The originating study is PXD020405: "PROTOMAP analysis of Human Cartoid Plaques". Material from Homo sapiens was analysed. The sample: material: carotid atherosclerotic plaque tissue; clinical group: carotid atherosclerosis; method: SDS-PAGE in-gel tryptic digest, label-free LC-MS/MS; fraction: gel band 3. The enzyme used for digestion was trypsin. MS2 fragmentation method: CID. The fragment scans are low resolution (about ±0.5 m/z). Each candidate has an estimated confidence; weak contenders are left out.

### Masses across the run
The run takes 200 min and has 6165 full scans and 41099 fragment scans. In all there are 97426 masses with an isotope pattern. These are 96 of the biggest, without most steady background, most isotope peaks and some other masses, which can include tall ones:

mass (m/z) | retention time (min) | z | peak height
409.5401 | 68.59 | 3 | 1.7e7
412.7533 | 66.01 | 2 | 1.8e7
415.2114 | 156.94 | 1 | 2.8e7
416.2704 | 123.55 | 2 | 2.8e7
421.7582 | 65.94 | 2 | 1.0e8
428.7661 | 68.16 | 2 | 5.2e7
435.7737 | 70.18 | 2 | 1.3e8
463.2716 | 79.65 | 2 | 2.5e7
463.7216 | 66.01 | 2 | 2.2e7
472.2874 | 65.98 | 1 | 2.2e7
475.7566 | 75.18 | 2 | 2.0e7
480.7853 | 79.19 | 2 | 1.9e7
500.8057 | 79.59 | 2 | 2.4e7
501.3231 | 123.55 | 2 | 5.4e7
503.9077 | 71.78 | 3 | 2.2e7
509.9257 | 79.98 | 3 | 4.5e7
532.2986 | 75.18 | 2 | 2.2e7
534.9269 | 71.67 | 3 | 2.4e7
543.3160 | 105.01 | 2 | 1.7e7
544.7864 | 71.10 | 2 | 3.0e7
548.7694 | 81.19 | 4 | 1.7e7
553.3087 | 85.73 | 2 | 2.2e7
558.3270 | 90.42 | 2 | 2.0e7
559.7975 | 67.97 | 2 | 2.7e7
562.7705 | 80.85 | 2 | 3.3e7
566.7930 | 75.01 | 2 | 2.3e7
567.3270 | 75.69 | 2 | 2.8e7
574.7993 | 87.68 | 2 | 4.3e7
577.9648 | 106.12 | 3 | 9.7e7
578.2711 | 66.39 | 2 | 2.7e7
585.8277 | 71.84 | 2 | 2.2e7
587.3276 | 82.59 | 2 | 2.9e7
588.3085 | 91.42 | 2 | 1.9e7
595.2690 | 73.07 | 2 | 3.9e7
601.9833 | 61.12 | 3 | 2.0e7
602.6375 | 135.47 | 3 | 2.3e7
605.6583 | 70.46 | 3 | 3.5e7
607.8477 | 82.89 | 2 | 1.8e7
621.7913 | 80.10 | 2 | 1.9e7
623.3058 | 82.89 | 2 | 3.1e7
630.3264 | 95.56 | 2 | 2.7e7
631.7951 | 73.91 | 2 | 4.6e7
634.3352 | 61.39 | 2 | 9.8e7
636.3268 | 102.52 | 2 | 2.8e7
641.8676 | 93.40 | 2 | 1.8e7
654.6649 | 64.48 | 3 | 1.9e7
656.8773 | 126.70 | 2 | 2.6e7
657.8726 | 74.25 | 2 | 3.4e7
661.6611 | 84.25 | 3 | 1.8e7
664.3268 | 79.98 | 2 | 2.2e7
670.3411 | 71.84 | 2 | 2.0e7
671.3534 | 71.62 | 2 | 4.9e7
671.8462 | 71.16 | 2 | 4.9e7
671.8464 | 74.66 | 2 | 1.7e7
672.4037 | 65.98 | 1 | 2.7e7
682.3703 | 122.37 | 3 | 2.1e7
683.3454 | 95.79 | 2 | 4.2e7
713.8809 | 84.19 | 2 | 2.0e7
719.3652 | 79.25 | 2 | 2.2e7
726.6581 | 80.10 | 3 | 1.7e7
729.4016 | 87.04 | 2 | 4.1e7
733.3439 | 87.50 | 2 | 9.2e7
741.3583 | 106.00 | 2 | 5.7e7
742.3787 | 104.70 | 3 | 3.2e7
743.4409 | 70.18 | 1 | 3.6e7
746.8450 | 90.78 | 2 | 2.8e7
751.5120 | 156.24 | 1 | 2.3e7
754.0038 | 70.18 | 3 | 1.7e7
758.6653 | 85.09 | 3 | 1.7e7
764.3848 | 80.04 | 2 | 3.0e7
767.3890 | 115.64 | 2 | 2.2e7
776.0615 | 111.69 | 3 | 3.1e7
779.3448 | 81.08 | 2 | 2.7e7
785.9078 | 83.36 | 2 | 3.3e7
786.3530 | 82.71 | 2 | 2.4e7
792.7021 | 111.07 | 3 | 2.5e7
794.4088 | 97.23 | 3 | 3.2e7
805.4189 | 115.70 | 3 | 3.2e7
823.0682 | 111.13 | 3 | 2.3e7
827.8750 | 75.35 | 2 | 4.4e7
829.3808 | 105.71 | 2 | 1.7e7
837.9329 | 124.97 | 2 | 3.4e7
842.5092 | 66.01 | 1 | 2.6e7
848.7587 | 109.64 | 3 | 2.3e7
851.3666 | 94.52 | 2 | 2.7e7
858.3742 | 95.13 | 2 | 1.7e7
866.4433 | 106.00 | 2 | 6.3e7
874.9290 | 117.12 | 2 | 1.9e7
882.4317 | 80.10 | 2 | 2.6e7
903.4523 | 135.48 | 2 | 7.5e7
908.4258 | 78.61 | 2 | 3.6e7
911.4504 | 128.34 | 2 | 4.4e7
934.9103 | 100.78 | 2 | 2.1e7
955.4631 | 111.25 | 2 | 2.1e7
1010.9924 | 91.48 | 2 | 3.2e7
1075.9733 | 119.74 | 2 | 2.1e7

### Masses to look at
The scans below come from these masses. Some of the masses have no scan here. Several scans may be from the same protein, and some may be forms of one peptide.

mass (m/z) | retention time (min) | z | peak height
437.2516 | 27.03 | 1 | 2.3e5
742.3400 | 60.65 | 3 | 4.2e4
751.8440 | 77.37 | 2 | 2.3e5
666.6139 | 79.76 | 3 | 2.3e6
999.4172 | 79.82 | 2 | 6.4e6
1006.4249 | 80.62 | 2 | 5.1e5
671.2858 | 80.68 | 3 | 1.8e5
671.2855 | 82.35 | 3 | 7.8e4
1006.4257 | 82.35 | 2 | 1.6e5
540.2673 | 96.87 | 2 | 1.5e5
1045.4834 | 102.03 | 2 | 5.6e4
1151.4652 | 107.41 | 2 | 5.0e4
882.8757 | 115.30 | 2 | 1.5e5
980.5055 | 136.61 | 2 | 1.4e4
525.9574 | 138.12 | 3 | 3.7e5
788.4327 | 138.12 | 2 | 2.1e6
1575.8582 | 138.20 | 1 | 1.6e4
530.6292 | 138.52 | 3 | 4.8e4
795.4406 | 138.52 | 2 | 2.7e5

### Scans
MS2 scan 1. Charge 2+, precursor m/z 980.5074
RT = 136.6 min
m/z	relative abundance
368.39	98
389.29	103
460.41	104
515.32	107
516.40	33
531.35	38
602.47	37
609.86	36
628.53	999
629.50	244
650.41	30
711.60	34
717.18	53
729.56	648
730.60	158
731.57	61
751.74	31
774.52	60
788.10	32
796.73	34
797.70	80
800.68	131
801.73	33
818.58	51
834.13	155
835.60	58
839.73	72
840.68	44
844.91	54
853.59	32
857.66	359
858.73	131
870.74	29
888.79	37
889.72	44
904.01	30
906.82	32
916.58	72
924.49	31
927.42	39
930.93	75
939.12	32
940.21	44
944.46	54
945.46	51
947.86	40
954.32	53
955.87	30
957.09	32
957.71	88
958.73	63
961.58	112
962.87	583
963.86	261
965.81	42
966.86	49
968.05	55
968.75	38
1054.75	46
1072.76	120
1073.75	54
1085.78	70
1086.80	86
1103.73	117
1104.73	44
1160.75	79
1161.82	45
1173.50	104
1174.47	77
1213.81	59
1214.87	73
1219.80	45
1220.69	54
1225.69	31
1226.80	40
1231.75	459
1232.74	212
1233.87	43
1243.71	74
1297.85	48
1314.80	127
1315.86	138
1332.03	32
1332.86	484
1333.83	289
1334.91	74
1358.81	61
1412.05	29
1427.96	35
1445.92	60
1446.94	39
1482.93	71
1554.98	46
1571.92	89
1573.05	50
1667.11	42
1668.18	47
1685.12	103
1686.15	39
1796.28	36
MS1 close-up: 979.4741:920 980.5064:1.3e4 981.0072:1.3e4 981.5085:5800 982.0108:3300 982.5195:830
Peak labels: 389.29: y3 +IEK; 460.41: y4 +A; 531.35: y5 +A; 628.53: y6 +P; 729.56: y7 +T; 800.68: y8 +A; 857.66: y9 +G; 1072.76: y11 +SQ; 1243.71: y13 +GN; 1358.81: y14 +D; 1445.92: y15 +S; 853.59: y17(2+) +LF; 368.39: b3 +[Formyl]-LLL; 515.32: b4 +F; 602.47: b5 +S; 774.52: b7 +DG; 1103.73: b10 +NSQ; 1160.75: b11 +G; 1231.75: b12 +A; 1332.86: b13 +T; 1571.92: b16 +PAA; 1685.12: b17 +I; 711.60: y7-H2O; 968.75: y10-NH3; 1054.75: y11-H2O; 1225.69: y13-H2O; 1226.80: y13-NH3; 957.71: b9-H2O; 1086.80: b10-NH3; 1213.81: b12-H2O; 1314.80: b13-H2O; 1315.86: b13-NH3; 1482.93: b15-H2O; 1554.98: b16-NH3; 516.40: b4+i; 629.50: y6+i; 730.60: y7+i; 801.73: y8+i; 858.73: y9+i; 1073.75: y11+i; 1104.73: b10+i; 1161.82: b11+i; 1232.74: b12+i; 1333.83: b13+i; 1446.94: y15+i; 1573.05: b16+i; 1686.15: b17+i
Best match: [Formyl]-LLLFSDGNSQGATPAAIEK (good)
From: Collagen alpha-1(VI) chain (COL6A1, P12109)

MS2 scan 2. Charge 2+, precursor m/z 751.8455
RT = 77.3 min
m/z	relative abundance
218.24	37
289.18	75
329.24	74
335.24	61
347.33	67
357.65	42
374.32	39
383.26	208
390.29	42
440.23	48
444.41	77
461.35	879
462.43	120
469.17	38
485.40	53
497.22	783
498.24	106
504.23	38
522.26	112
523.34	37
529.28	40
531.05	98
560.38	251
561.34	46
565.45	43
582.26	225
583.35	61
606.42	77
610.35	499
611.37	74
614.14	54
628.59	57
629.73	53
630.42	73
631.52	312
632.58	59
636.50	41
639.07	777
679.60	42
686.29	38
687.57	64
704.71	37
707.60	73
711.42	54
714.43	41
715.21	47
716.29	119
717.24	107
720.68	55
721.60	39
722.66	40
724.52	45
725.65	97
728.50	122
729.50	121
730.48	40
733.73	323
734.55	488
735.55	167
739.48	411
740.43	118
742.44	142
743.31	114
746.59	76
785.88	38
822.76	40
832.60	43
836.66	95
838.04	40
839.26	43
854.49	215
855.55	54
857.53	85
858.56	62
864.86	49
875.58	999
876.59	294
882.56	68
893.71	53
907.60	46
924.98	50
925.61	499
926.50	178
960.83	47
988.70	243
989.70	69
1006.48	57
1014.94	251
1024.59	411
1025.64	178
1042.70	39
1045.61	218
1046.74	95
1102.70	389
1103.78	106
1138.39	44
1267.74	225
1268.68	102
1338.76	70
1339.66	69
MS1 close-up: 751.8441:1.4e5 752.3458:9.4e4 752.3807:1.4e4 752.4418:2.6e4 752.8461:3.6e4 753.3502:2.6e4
Peak labels: 218.24: y2 +AK; 347.33: y3 +E; 461.35: y4 +N; 560.38: y5 +V; 631.52: y6 +A; 746.59: y7 +D; 875.58: y8 +E; 988.70: y9 +L; 1045.61: y10 +G; 1102.70: y11 +G; 639.07: y12(2+) +C[Propionamide]; 687.57: y13(2+) +P; 1042.70: b10; 329.24: y3-H2O; 444.41: y4-NH3; 728.50: y7-H2O; 857.53: y8-H2O; 383.26: b3-H2O; 440.23: b4-H2O; 610.35: b6-H2O; 739.48: b7-H2O; 854.49: b8-H2O; 925.61: b9-H2O; 1024.59: b10-H2O; 1267.74: b12-H2O; 1338.76: b13-H2O; 462.43: y4+i; 561.34: y5+i; 611.37: b6-H2O+i; 632.58: y6+i; 740.43: b7-H2O+i; 855.55: b8-H2O+i; 876.59: y8+i; 926.50: b9-H2O+i; 989.70: y9+i; 1025.64: b10-H2O+i; 1046.74: y10+i; 1103.78: y11+i
Best match: EPC[Propionamide]GGLEDAVNEAK (good)
From: Collagen alpha-1(VI) chain (COL6A1, P12109)

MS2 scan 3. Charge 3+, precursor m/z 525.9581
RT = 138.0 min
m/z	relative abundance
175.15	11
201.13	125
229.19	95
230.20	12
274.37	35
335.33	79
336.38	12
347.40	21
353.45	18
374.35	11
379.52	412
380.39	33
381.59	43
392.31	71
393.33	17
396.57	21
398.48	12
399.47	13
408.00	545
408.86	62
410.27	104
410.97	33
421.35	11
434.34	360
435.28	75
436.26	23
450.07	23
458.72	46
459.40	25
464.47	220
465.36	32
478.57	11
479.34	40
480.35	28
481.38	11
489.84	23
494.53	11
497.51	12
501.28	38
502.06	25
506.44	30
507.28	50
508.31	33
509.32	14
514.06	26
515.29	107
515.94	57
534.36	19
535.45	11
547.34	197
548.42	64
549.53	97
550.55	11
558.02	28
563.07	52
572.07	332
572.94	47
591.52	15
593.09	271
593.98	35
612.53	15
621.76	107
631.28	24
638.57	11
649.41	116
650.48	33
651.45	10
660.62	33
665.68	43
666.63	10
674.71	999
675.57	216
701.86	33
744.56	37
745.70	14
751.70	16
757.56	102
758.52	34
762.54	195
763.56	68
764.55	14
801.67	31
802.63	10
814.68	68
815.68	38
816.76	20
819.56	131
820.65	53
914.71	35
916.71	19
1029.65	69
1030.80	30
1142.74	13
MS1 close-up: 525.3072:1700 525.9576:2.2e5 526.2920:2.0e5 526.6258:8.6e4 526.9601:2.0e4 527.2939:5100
Peak labels: 335.33: y2 +C[Carbamidomethyl]R; 434.34: y3 +V; 547.34: y4 +I; 274.37: y4(2+); 660.62: y5 +L; 757.56: y6 +P; 379.52: y6(2+); 814.68: y7 +G; 408.00: y7(2+); 464.47: y8(2+) +I; 549.53: y10(2+) +GL; 593.09: y11(2+) +S; 674.71: y12(2+) +Y; 229.19: b2 +DL; 392.31: b3 +Y; 479.34: b4 +S; 649.41: b6 +GL; 762.54: b7 +I; 819.56: b8 +G; 410.27: b8(2+); 1029.65: b10 +PL; 515.29: b10(2+); 1142.74: b11 +I; 572.07: b11(2+); 621.76: b12(2+) +V; 744.56: b7-H2O; 506.44: b10-H2O(2+); 201.13: a2; 393.33: b3+i; 435.28: y3+i; 548.42: y4+i; 650.48: b6+i; 745.70: b7-H2O+i; 758.52: y6+i; 763.56: b7+i; 815.68: y7+i; 820.65: b8+i; 1030.80: b10+i
Best match: DLYSGLIGPLIVC[Carbamidomethyl]R (firm)
From: Ceruloplasmin (CP, P00450)

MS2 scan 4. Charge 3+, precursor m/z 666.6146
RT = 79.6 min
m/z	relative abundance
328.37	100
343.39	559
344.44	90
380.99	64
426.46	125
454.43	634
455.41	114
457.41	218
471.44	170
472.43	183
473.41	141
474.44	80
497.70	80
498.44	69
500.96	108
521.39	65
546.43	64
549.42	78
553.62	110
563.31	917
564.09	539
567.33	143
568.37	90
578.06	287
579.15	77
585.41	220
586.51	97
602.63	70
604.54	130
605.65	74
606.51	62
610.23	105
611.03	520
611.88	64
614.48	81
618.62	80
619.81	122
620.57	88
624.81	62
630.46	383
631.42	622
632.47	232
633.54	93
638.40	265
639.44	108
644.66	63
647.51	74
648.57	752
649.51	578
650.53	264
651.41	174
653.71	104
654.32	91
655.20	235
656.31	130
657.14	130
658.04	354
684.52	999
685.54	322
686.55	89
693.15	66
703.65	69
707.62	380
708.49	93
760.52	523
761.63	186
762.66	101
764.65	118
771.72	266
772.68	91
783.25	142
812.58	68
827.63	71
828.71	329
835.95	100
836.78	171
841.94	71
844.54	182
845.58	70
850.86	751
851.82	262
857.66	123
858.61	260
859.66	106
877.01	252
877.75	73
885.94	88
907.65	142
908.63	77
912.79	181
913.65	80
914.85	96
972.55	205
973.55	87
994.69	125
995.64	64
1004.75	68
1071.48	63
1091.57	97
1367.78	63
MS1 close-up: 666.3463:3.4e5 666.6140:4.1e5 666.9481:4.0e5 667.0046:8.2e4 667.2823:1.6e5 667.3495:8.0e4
Peak labels: 343.39: y3 +PAR; 471.44: y4 +Q; 631.42: y5 +C[Carbamidomethyl]; 760.52: y6 +E; 380.99: y6(2+); 907.65: y7 +F; 994.69: y8 +S; 578.06: y9(2+) +C[Carbamidomethyl]; 658.04: y10(2+) +C[Carbamidomethyl]; 707.62: y11(2+) +V; 771.72: y12(2+) +Q; 835.95: y13(2+) +E; 328.37: b3 +NNV; 457.41: b4 +E; 585.41: b5 +Q; 844.54: b7 +VC[Carbamidomethyl]; 1091.57: b9 +C[Carbamidomethyl]S; 546.43: b9(2+); 619.81: b10(2+) +F; 1367.78: b11 +E; 764.65: b12(2+) +C[Carbamidomethyl]; 828.71: b13(2+) +Q; 912.79: b15(2+) +PA; 614.48: y5-NH3; 567.33: b5-H2O; 611.03: b10-H2O(2+); 454.43: y7(2+) or y4-NH3; 684.52: b6 or b11(2+); 586.51: b5+i; 632.47: y5+i; 761.63: y6+i; 845.58: b7+i; 908.63: y7+i; 995.64: y8+i
Best match: NNVEQVC[Carbamidomethyl]C[Carbamidomethyl]SFEC[Carbamidomethyl]QPAR (firm)
From: Collagen alpha-1(VI) chain (COL6A1, P12109)

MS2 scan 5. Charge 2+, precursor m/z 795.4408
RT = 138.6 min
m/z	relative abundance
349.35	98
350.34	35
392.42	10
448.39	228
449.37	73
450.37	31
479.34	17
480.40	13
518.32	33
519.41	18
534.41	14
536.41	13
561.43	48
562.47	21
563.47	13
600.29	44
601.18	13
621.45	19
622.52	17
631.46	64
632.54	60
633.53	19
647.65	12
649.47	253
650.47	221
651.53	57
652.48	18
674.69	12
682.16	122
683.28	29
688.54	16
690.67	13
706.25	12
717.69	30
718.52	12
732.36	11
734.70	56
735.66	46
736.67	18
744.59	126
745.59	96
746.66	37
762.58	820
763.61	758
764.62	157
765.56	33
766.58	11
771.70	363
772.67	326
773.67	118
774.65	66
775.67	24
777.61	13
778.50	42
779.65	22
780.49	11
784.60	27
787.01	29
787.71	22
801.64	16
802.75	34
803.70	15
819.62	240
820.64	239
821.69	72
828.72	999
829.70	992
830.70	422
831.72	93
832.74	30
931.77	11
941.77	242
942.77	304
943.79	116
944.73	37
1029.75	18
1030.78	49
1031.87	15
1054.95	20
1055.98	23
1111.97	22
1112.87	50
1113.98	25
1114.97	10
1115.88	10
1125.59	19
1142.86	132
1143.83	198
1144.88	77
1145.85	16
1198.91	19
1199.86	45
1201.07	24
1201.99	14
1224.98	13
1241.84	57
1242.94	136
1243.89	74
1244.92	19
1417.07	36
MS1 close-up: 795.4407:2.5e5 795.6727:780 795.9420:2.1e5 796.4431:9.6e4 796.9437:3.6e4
Compared with scan 3, this peptide measures about 14.01 Da heavier. The peaks in common include scan 3's b6, b7, b8 and b11. Moved by the same mass: that scan's y2 to 349.35, y3 to 448.39, y4 to 561.43, y6 to 771.70, y7 to 828.72.
Peak labels: 349.35: y2 +C[Carbamidomethyl]R[Methyl]; 448.39: y3 +V; 561.43: y4 +I; 771.70: y6 +PL; 828.72: y7 +G; 941.77: y8 +I; 1054.95: y9 +L; 1111.97: y10 +G; 649.47: b6; 762.58: b7 +I; 819.62: b8 +G; 1142.86: b11 +PLI; 1241.84: b12 +V; 518.32: b5-H2O; 631.46: b6-H2O; 744.59: b7-H2O; 449.37: y3+i; 562.47: y4+i
Best match: DLYSGLIGPLIVC[Carbamidomethyl]R[Methyl] (good)
From: Ceruloplasmin (CP, P00450)

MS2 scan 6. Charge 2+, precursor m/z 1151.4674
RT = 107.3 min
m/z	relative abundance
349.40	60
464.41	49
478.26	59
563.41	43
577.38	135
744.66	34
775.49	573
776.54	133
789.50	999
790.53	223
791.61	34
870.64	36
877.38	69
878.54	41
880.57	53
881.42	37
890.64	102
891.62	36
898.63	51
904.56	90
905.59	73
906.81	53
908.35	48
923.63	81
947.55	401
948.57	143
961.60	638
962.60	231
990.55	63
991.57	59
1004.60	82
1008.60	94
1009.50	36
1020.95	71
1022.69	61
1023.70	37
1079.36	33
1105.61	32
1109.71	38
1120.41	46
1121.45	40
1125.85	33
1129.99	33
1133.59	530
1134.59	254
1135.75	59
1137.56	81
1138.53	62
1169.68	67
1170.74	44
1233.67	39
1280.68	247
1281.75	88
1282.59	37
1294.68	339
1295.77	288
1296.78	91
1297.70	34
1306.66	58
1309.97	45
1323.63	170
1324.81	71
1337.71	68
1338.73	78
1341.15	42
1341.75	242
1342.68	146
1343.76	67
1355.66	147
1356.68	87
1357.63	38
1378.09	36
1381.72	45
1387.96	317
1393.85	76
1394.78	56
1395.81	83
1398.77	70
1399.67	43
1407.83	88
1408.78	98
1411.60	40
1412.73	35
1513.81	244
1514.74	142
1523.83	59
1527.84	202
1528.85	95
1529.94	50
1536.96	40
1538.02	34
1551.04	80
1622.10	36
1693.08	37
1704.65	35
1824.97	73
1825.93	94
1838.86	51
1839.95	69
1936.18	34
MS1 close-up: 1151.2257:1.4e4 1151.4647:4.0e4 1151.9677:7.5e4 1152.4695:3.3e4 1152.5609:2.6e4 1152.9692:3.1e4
Peak labels: 464.41: y3 +EC[Carbamidomethyl]R; 563.41: y4 +V; 789.50: y6 +PD[Methyl]; 904.56: y7 +D; 961.60: y8 +G; 1294.68: y10 +FW; 1407.83: y11 +L; 1536.96: y12 +E; 1824.97: y14 +C[Carbamidomethyl]Q; 349.40: b3 +TC[Carbamidomethyl]S; 478.26: b4 +E; 1008.60: b8; 1341.75: b10 +FW; 1398.77: b11 +G; 1513.81: b12 +D; 1838.86: b15 +PD[Methyl]V; 877.38: b7-H2O; 990.55: b8-H2O; 1137.56: b9-H2O; 1323.63: b10-H2O; 1381.72: b11-NH3; 790.53: y6+i; 962.60: y8+i; 1009.50: b8+i; 1295.77: y10+i; 1342.68: b10+i; 1399.67: b11+i; 1514.74: b12+i; 1538.02: y12+i; 1825.93: y14+i; 1839.95: b15+i
Best match: TC[Carbamidomethyl]SEC[Carbamidomethyl]QELFWGDPD[Methyl]VEC[Carbamidomethyl]R (speculative); or TC[Carbamidomethyl]SEC[Carbamidomethyl]QELFWGD[Methyl]PDVEC[Carbamidomethyl]R (speculative); or TC[Carbamidomethyl]SEC[Carbamidomethyl]QE[Methyl]LFWGDPDVEC[Carbamidomethyl]R (speculative); or TC[Carbamidomethyl]SEC[Carbamidomethyl]QELFWGDPDVE[Methyl]C[Carbamidomethyl]R (speculative)
Too few site-determining ions to place the modification firmly.
From: Laminin subunit beta-1 (LAMB1, P07942), if the peptide is right

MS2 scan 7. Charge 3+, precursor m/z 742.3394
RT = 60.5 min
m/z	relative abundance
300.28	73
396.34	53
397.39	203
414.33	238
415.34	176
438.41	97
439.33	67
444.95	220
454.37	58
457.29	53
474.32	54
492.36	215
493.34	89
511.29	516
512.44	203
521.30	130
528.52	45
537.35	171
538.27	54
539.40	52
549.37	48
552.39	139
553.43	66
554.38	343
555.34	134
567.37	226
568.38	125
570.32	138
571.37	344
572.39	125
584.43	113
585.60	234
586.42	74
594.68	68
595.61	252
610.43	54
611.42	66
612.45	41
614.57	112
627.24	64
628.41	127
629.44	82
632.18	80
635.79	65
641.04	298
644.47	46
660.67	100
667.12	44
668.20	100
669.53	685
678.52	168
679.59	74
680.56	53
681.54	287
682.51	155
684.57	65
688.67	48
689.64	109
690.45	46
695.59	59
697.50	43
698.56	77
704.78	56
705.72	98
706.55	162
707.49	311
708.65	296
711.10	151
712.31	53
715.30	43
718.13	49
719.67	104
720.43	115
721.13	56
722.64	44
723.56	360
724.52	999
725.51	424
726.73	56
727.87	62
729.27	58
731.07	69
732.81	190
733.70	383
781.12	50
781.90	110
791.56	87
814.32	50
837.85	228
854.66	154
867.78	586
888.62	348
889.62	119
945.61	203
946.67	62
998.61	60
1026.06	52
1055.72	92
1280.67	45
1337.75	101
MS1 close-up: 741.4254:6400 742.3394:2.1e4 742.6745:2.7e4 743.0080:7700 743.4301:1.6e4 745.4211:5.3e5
Peak labels: 492.36: y4; 678.52: y6 +GE; 791.56: y7 +P[Oxidation]; 888.62: y8 +P; 444.95: y8(2+); 945.61: y9 +G; 537.35: y10(2+) +Q; 614.57: y12(2+) +GP; 781.12: y15(2+) +GEM[Oxidation]; 837.85: y16(2+) +P[Oxidation]; 552.39: b6; 722.64: b8 +P[Oxidation]G; 998.61: b10 +EM[Oxidation]; 1280.67: b13 +GPQ; 641.04: b13(2+); 1337.75: b14 +G; 669.53: b14(2+); 718.13: b15(2+) +P; 867.78: b18(2+) +P[Oxidation]GE; 1055.72: b11 or y10-H2O; 493.34: y4+i; 553.43: b6+i; 679.59: y6+i; 889.62: y8+i; 946.67: y9+i
Best match: RGPP[Oxidation]GAP[Oxidation]GEM[Oxidation]GPQGPP[Oxidation]GEP[Oxidation]GFR (tentative); or RGP[Oxidation]P[Oxidation]GAP[Oxidation]GEMGPQGPP[Oxidation]GEP[Oxidation]GFR (speculative)
Too few site-determining ions to place the modification firmly.
From: Collagen alpha-2(IV) chain (COL4A2, P08572), if the peptide is right

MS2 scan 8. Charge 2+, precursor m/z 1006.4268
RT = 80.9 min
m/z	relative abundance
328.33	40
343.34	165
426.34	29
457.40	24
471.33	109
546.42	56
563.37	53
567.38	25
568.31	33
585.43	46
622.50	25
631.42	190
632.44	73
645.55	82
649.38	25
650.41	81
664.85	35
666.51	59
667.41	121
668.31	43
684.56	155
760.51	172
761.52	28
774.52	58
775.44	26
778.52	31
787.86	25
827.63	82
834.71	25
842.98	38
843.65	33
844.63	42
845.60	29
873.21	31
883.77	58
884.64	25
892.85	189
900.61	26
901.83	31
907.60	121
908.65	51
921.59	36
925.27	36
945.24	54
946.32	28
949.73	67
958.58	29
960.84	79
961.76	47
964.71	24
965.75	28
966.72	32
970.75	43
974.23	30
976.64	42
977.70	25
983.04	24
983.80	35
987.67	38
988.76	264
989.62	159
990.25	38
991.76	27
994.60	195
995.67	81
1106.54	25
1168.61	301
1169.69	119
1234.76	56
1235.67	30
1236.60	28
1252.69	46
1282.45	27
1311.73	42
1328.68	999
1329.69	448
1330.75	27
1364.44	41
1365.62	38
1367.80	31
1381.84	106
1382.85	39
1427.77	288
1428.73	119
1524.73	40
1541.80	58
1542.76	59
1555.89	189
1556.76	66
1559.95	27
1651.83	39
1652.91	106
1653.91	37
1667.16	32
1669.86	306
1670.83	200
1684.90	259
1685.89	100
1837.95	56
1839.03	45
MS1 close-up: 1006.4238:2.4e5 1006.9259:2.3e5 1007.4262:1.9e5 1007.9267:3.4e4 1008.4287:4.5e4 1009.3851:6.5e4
Against scan 4, the neutral mass is about 14.02 Da heavier. Shared peaks include that scan's b5, b7, y3, y4, y5, y6, y7 and y8. Shifted by that mass, divided by the ion's charge: that scan's b11 to 1381.84, y12(2+) to 778.52, y13(2+) to 842.98.
Peak labels: 343.34: y3 +PAR; 471.33: y4 +Q; 631.42: y5 +C[Carbamidomethyl]; 760.51: y6 +E; 907.60: y7 +F; 994.60: y8 +S; 1168.61: y9 +C[Propionamide]; 1328.68: y10 +C[Carbamidomethyl]; 1427.77: y11 +V; 1555.89: y12 +Q; 778.52: y12(2+); 1684.90: y13 +E; 842.98: y13(2+); 892.85: y14(2+) +V; 328.33: b3 +NNV; 457.40: b4 +E; 585.43: b5 +Q; 684.56: b6 +V; 844.63: b7 +C[Carbamidomethyl]; 1252.69: b10 +C[Propionamide]SF; 1381.84: b11 +E; 1541.80: b12 +C[Carbamidomethyl]; 1669.86: b13 +Q; 1837.95: b15 +PA; 976.64: y8-H2O; 1311.73: y10-NH3; 567.38: b5-H2O; 568.31: b5-NH3; 666.51: b6-H2O; 667.41: b6-NH3; 827.63: b7-NH3; 1234.76: b10-H2O; 1524.73: b12-NH3; 1651.83: b13-H2O; 1652.91: b13-NH3; 632.44: y5+i; 668.31: b6-NH3+i; 761.52: y6+i; 845.60: b7+i; 908.65: y7+i; 977.70: y8-H2O+i; 995.67: y8+i; 1169.69: y9+i; 1329.69: y10+i; 1382.85: b11+i; 1428.73: y11+i; 1542.76: b12+i; 1556.76: y12+i; 1653.91: b13-NH3+i; 1670.83: b13+i; 1685.89: y13+i; 1839.03: b15+i
Best match: NNVEQVC[Carbamidomethyl]C[Propionamide]SFEC[Carbamidomethyl]QPAR (good)
From: Collagen alpha-1(VI) chain (COL6A1, P12109)

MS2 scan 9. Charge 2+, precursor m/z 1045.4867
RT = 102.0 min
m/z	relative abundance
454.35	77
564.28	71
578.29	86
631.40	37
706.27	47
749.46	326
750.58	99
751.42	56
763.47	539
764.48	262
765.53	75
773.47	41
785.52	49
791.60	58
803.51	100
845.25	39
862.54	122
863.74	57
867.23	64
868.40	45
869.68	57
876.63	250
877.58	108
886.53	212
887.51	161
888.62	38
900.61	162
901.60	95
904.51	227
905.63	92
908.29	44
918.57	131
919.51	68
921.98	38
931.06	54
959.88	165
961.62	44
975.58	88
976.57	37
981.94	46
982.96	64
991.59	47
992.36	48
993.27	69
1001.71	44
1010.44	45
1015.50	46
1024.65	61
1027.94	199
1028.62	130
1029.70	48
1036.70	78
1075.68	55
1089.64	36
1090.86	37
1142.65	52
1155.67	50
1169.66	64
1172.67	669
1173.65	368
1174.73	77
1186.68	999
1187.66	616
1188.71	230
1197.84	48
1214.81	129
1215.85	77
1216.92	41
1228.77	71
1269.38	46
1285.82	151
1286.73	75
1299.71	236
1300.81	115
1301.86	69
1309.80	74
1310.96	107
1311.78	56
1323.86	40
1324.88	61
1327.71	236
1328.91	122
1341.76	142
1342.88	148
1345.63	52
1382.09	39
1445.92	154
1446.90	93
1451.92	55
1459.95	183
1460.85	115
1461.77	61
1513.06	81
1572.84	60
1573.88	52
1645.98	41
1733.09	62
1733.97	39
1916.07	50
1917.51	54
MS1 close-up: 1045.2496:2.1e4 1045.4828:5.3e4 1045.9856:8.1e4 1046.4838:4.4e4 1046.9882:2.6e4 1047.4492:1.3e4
Peak labels: 578.29: y4; 706.27: y5 +Q; 763.47: y6 +G; 876.63: y7 +I; 975.58: y8 +V; 1089.64: y9 +N; 1186.68: y10 +P; 1299.71: y11 +L; 1459.95: y12 +C[Carbamidomethyl]; 1572.84: y13 +L; 1733.09: y14 +C[Carbamidomethyl]; 867.23: y14(2+); 931.06: y15(2+) +Q; 959.88: y16(2+) +G; 631.40: b6; 791.60: b7 +C[Carbamidomethyl]; 904.51: b8 +L; 1001.71: b9 +P; 1214.81: b11 +NV; 1327.71: b12 +I; 1513.06: b14 +GQ; 1916.07: b17 +NC[Propionamide]D; 1169.66: y10-NH3; 773.47: b7-H2O; 886.53: b8-H2O; 1309.80: b12-H2O; 1036.70: precursor-H2O(2+); 764.48: y6+i; 877.58: y7+i; 905.63: b8+i; 976.57: y8+i; 1187.66: y10+i; 1215.85: b11+i; 1300.81: y11+i; 1328.91: b12+i; 1460.85: y12+i; 1573.88: y13+i; 1733.97: y14+i
Best match: ATGQC[Carbamidomethyl]LC[Carbamidomethyl]LPNVIGQNC[Propionamide]DR (fair)
From: Laminin subunit beta-1 (LAMB1, P07942), if the peptide is right

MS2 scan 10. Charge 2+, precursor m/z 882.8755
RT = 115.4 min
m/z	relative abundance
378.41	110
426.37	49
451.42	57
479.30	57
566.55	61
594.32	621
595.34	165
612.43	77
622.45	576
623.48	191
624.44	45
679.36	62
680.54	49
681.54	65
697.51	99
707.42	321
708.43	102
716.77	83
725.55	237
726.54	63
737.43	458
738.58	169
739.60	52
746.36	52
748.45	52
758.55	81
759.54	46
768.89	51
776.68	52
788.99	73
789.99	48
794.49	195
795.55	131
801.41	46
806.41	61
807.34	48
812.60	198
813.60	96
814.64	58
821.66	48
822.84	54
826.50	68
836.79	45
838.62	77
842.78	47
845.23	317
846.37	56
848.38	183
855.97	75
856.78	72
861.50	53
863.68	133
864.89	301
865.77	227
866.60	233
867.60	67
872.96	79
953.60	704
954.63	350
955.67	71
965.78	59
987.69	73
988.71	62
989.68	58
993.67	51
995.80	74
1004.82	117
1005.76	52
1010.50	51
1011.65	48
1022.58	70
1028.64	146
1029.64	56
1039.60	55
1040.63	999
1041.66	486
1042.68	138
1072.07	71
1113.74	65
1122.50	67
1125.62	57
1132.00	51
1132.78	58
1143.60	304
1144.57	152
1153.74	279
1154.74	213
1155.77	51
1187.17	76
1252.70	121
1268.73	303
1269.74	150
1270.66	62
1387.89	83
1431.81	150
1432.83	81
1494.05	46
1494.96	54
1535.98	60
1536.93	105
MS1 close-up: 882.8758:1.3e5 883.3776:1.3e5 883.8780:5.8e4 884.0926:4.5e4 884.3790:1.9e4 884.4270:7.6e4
Peak labels: 378.41: y3 +GC[Propionamide]K; 622.45: y5 +PF; 737.43: y6 +D; 866.60: y7 +E; 953.60: y8 +S; 1040.63: y9 +S; 1153.74: y10 +L; 1268.73: y11 +D; 1431.81: y12 +Y; 716.77: y12(2+); 612.43: b5; 725.55: b6 +L; 812.60: b7 +S; 1028.64: b9 +SE; 1143.60: b10 +D; 1387.89: b12 +PF; 1022.58: y9-H2O; 479.30: b4-H2O; 594.32: b5-H2O; 707.42: b6-H2O; 794.49: b7-H2O; 1010.50: b9-H2O; 1125.62: b10-H2O; 697.51: a6; 595.34: b5-H2O+i; 623.48: y5+i; 708.43: b6-H2O+i; 726.54: b6+i; 738.58: y6+i; 813.60: b7+i; 867.60: y7+i; 954.63: y8+i; 1029.64: b9+i; 1041.66: y9+i; 1144.57: b10+i; 1154.74: y10+i; 1269.74: y11+i; 1432.83: y12+i
Best match: EGFYDLSSEDPFGC[Propionamide]K (fair)
From: Laminin subunit beta-1 (LAMB1, P07942), if the peptide is right

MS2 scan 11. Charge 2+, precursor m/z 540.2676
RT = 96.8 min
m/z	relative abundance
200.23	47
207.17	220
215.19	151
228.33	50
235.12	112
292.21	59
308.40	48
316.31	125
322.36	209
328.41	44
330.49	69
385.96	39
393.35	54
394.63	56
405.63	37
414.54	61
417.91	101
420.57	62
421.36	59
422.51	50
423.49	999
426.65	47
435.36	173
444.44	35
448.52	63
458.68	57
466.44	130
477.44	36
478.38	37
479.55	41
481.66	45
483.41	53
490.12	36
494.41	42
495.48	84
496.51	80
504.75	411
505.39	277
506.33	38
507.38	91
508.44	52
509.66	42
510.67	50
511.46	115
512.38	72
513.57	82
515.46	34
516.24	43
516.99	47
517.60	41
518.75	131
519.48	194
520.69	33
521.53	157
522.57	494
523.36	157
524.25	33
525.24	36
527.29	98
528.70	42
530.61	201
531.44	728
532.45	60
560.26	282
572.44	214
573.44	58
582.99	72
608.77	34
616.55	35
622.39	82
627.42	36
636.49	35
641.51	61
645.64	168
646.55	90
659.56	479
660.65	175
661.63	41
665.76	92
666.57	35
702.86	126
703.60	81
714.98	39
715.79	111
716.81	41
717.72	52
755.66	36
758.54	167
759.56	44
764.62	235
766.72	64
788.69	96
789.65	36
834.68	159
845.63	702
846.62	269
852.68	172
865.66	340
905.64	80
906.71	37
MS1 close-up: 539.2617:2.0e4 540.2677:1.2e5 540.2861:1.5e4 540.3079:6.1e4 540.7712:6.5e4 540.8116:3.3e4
Peak labels: 322.36: y2 +FR; 435.36: y3 +L; 572.44: y4 +H; 659.56: y5 +S; 788.69: y6 +E; 845.63: y7 +G; 423.49: y7(2+); 504.75: y8(2+) +Y; 292.21: b3 +AYG; 421.36: b4 +E; 758.54: b7 +SHL; 905.64: b8 +F; 641.51: y5-H2O; 627.42: b6-H2O; 393.35: a4; 531.44: precursor-H2O(2+); 573.44: y4+i; 660.65: y5+i; 759.56: b7+i; 789.65: y6+i; 846.62: y7+i; 906.71: b8+i
Best match: AYGESHLFR (firm)
From: Collagen alpha-1(VI) chain (COL6A1, P12109)

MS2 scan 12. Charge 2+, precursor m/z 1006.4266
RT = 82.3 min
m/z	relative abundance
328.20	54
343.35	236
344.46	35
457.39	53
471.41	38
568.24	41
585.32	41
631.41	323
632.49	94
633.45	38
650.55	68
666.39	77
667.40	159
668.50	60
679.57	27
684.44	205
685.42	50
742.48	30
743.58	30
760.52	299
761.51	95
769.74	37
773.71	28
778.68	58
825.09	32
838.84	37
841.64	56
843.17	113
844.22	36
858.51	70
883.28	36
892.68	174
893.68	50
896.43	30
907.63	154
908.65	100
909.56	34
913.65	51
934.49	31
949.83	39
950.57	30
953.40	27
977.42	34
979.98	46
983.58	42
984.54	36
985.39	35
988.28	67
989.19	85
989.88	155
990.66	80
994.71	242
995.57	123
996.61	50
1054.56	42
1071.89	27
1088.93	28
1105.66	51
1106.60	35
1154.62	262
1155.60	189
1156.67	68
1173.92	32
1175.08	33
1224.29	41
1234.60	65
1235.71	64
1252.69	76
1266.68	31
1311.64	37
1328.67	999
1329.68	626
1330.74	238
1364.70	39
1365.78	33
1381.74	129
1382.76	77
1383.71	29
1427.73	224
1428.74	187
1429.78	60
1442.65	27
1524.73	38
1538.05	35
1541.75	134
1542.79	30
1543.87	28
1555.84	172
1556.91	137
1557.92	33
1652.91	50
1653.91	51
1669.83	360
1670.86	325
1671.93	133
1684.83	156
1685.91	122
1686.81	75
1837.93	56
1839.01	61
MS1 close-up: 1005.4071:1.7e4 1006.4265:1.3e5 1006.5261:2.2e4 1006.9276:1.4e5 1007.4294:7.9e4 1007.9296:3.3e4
The same precursor as scan 8. A modification may sit on another residue here, which would move the fragments between the two sites. The peaks in common include scan 8's y7, y8, y10, y11, y12, y13, y13(2+) and y14(2+).
Peak labels: 343.35: y3 +PAR; 471.41: y4 +Q; 631.41: y5 +C[Carbamidomethyl]; 760.52: y6 +E; 907.63: y7 +F; 994.71: y8 +S; 1154.62: y9 +C[Carbamidomethyl]; 1328.67: y10 +C[Propionamide]; 1427.73: y11 +V; 1555.84: y12 +Q; 1684.83: y13 +E; 843.17: y13(2+); 892.68: y14(2+) +V; 328.20: b3 +NNV; 457.39: b4 +E; 585.32: b5 +Q; 684.44: b6 +V; 858.51: b7 +C[Propionamide]; 1105.66: b9 +C[Carbamidomethyl]S; 1252.69: b10 +F; 1381.74: b11 +E; 1541.75: b12 +C[Carbamidomethyl]; 1669.83: b13 +Q; 1837.93: b15 +PA; 742.48: y6-H2O; 1311.64: y10-NH3; 666.39: b6-H2O; 667.40: b6-NH3; 841.64: b7-NH3; 1234.60: b10-H2O; 1364.70: b11-NH3; 1524.73: b12-NH3; 632.49: y5+i; 668.50: b6-NH3+i; 685.42: b6+i; 761.51: y6+i; 908.65: y7+i; 995.57: y8+i; 1106.60: b9+i; 1155.60: y9+i; 1329.68: y10+i; 1365.78: b11-NH3+i; 1382.76: b11+i; 1428.74: y11+i; 1542.79: b12+i; 1556.91: y12+i; 1670.86: b13+i; 1685.91: y13+i; 1839.01: b15+i
Best match: NNVEQVC[Propionamide]C[Carbamidomethyl]SFEC[Carbamidomethyl]QPAR (good)
From: Collagen alpha-1(VI) chain (COL6A1, P12109)

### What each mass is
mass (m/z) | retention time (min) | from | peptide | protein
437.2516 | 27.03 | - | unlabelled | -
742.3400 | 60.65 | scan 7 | RGPP[Oxidation]GAP[Oxidation]GEM[Oxidation]GPQGPP[Oxidation]GEP[Oxidation]GFR (only a guess) | COL4A2, if the peptide is right
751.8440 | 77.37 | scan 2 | EPC[Propionamide]GGLEDAVNEAK | COL6A1
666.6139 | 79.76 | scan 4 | NNVEQVC[Carbamidomethyl]C[Carbamidomethyl]SFEC[Carbamidomethyl]QPAR | COL6A1
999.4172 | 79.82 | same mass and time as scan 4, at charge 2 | NNVEQVC[Carbamidomethyl]C[Carbamidomethyl]SFEC[Carbamidomethyl]QPAR | COL6A1
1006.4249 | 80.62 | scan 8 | NNVEQVC[Carbamidomethyl]C[Propionamide]SFEC[Carbamidomethyl]QPAR | COL6A1
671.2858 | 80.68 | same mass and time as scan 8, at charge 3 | NNVEQVC[Carbamidomethyl]C[Propionamide]SFEC[Carbamidomethyl]QPAR | COL6A1
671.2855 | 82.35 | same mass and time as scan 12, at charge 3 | NNVEQVC[Propionamide]C[Carbamidomethyl]SFEC[Carbamidomethyl]QPAR | COL6A1
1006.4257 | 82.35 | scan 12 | NNVEQVC[Propionamide]C[Carbamidomethyl]SFEC[Carbamidomethyl]QPAR | COL6A1
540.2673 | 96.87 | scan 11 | AYGESHLFR | COL6A1
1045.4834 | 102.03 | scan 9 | ATGQC[Carbamidomethyl]LC[Carbamidomethyl]LPNVIGQNC[Propionamide]DR (uncertain) | LAMB1, if the peptide is right
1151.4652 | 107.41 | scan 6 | TC[Carbamidomethyl]SEC[Carbamidomethyl]QELFWGDPD[Methyl]VEC[Carbamidomethyl]R (only a guess) | LAMB1, if the peptide is right
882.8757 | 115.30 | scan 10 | EGFYDLSSEDPFGC[Propionamide]K (uncertain) | LAMB1, if the peptide is right
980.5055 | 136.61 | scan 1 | [Formyl]-LLLFSDGNSQGATPAAIEK | COL6A1
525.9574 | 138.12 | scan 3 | DLYSGLIGPLIVC[Carbamidomethyl]R | CP
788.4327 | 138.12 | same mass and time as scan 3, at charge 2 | DLYSGLIGPLIVC[Carbamidomethyl]R | CP
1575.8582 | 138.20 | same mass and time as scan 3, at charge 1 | DLYSGLIGPLIVC[Carbamidomethyl]R | CP
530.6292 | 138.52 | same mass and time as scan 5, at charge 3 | DLYSGLIGPLIVC[Carbamidomethyl]R[Methyl] | CP
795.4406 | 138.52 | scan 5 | DLYSGLIGPLIVC[Carbamidomethyl]R[Methyl] | CP

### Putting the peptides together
- Scans 1, 2, 4, 8, 11 and 12: 4 peptides of Collagen alpha-1(VI) chain (COL6A1, P12109). These scans cover residues 167-180, 241-256, 939-957 and 997-1005 of its 1028 residues.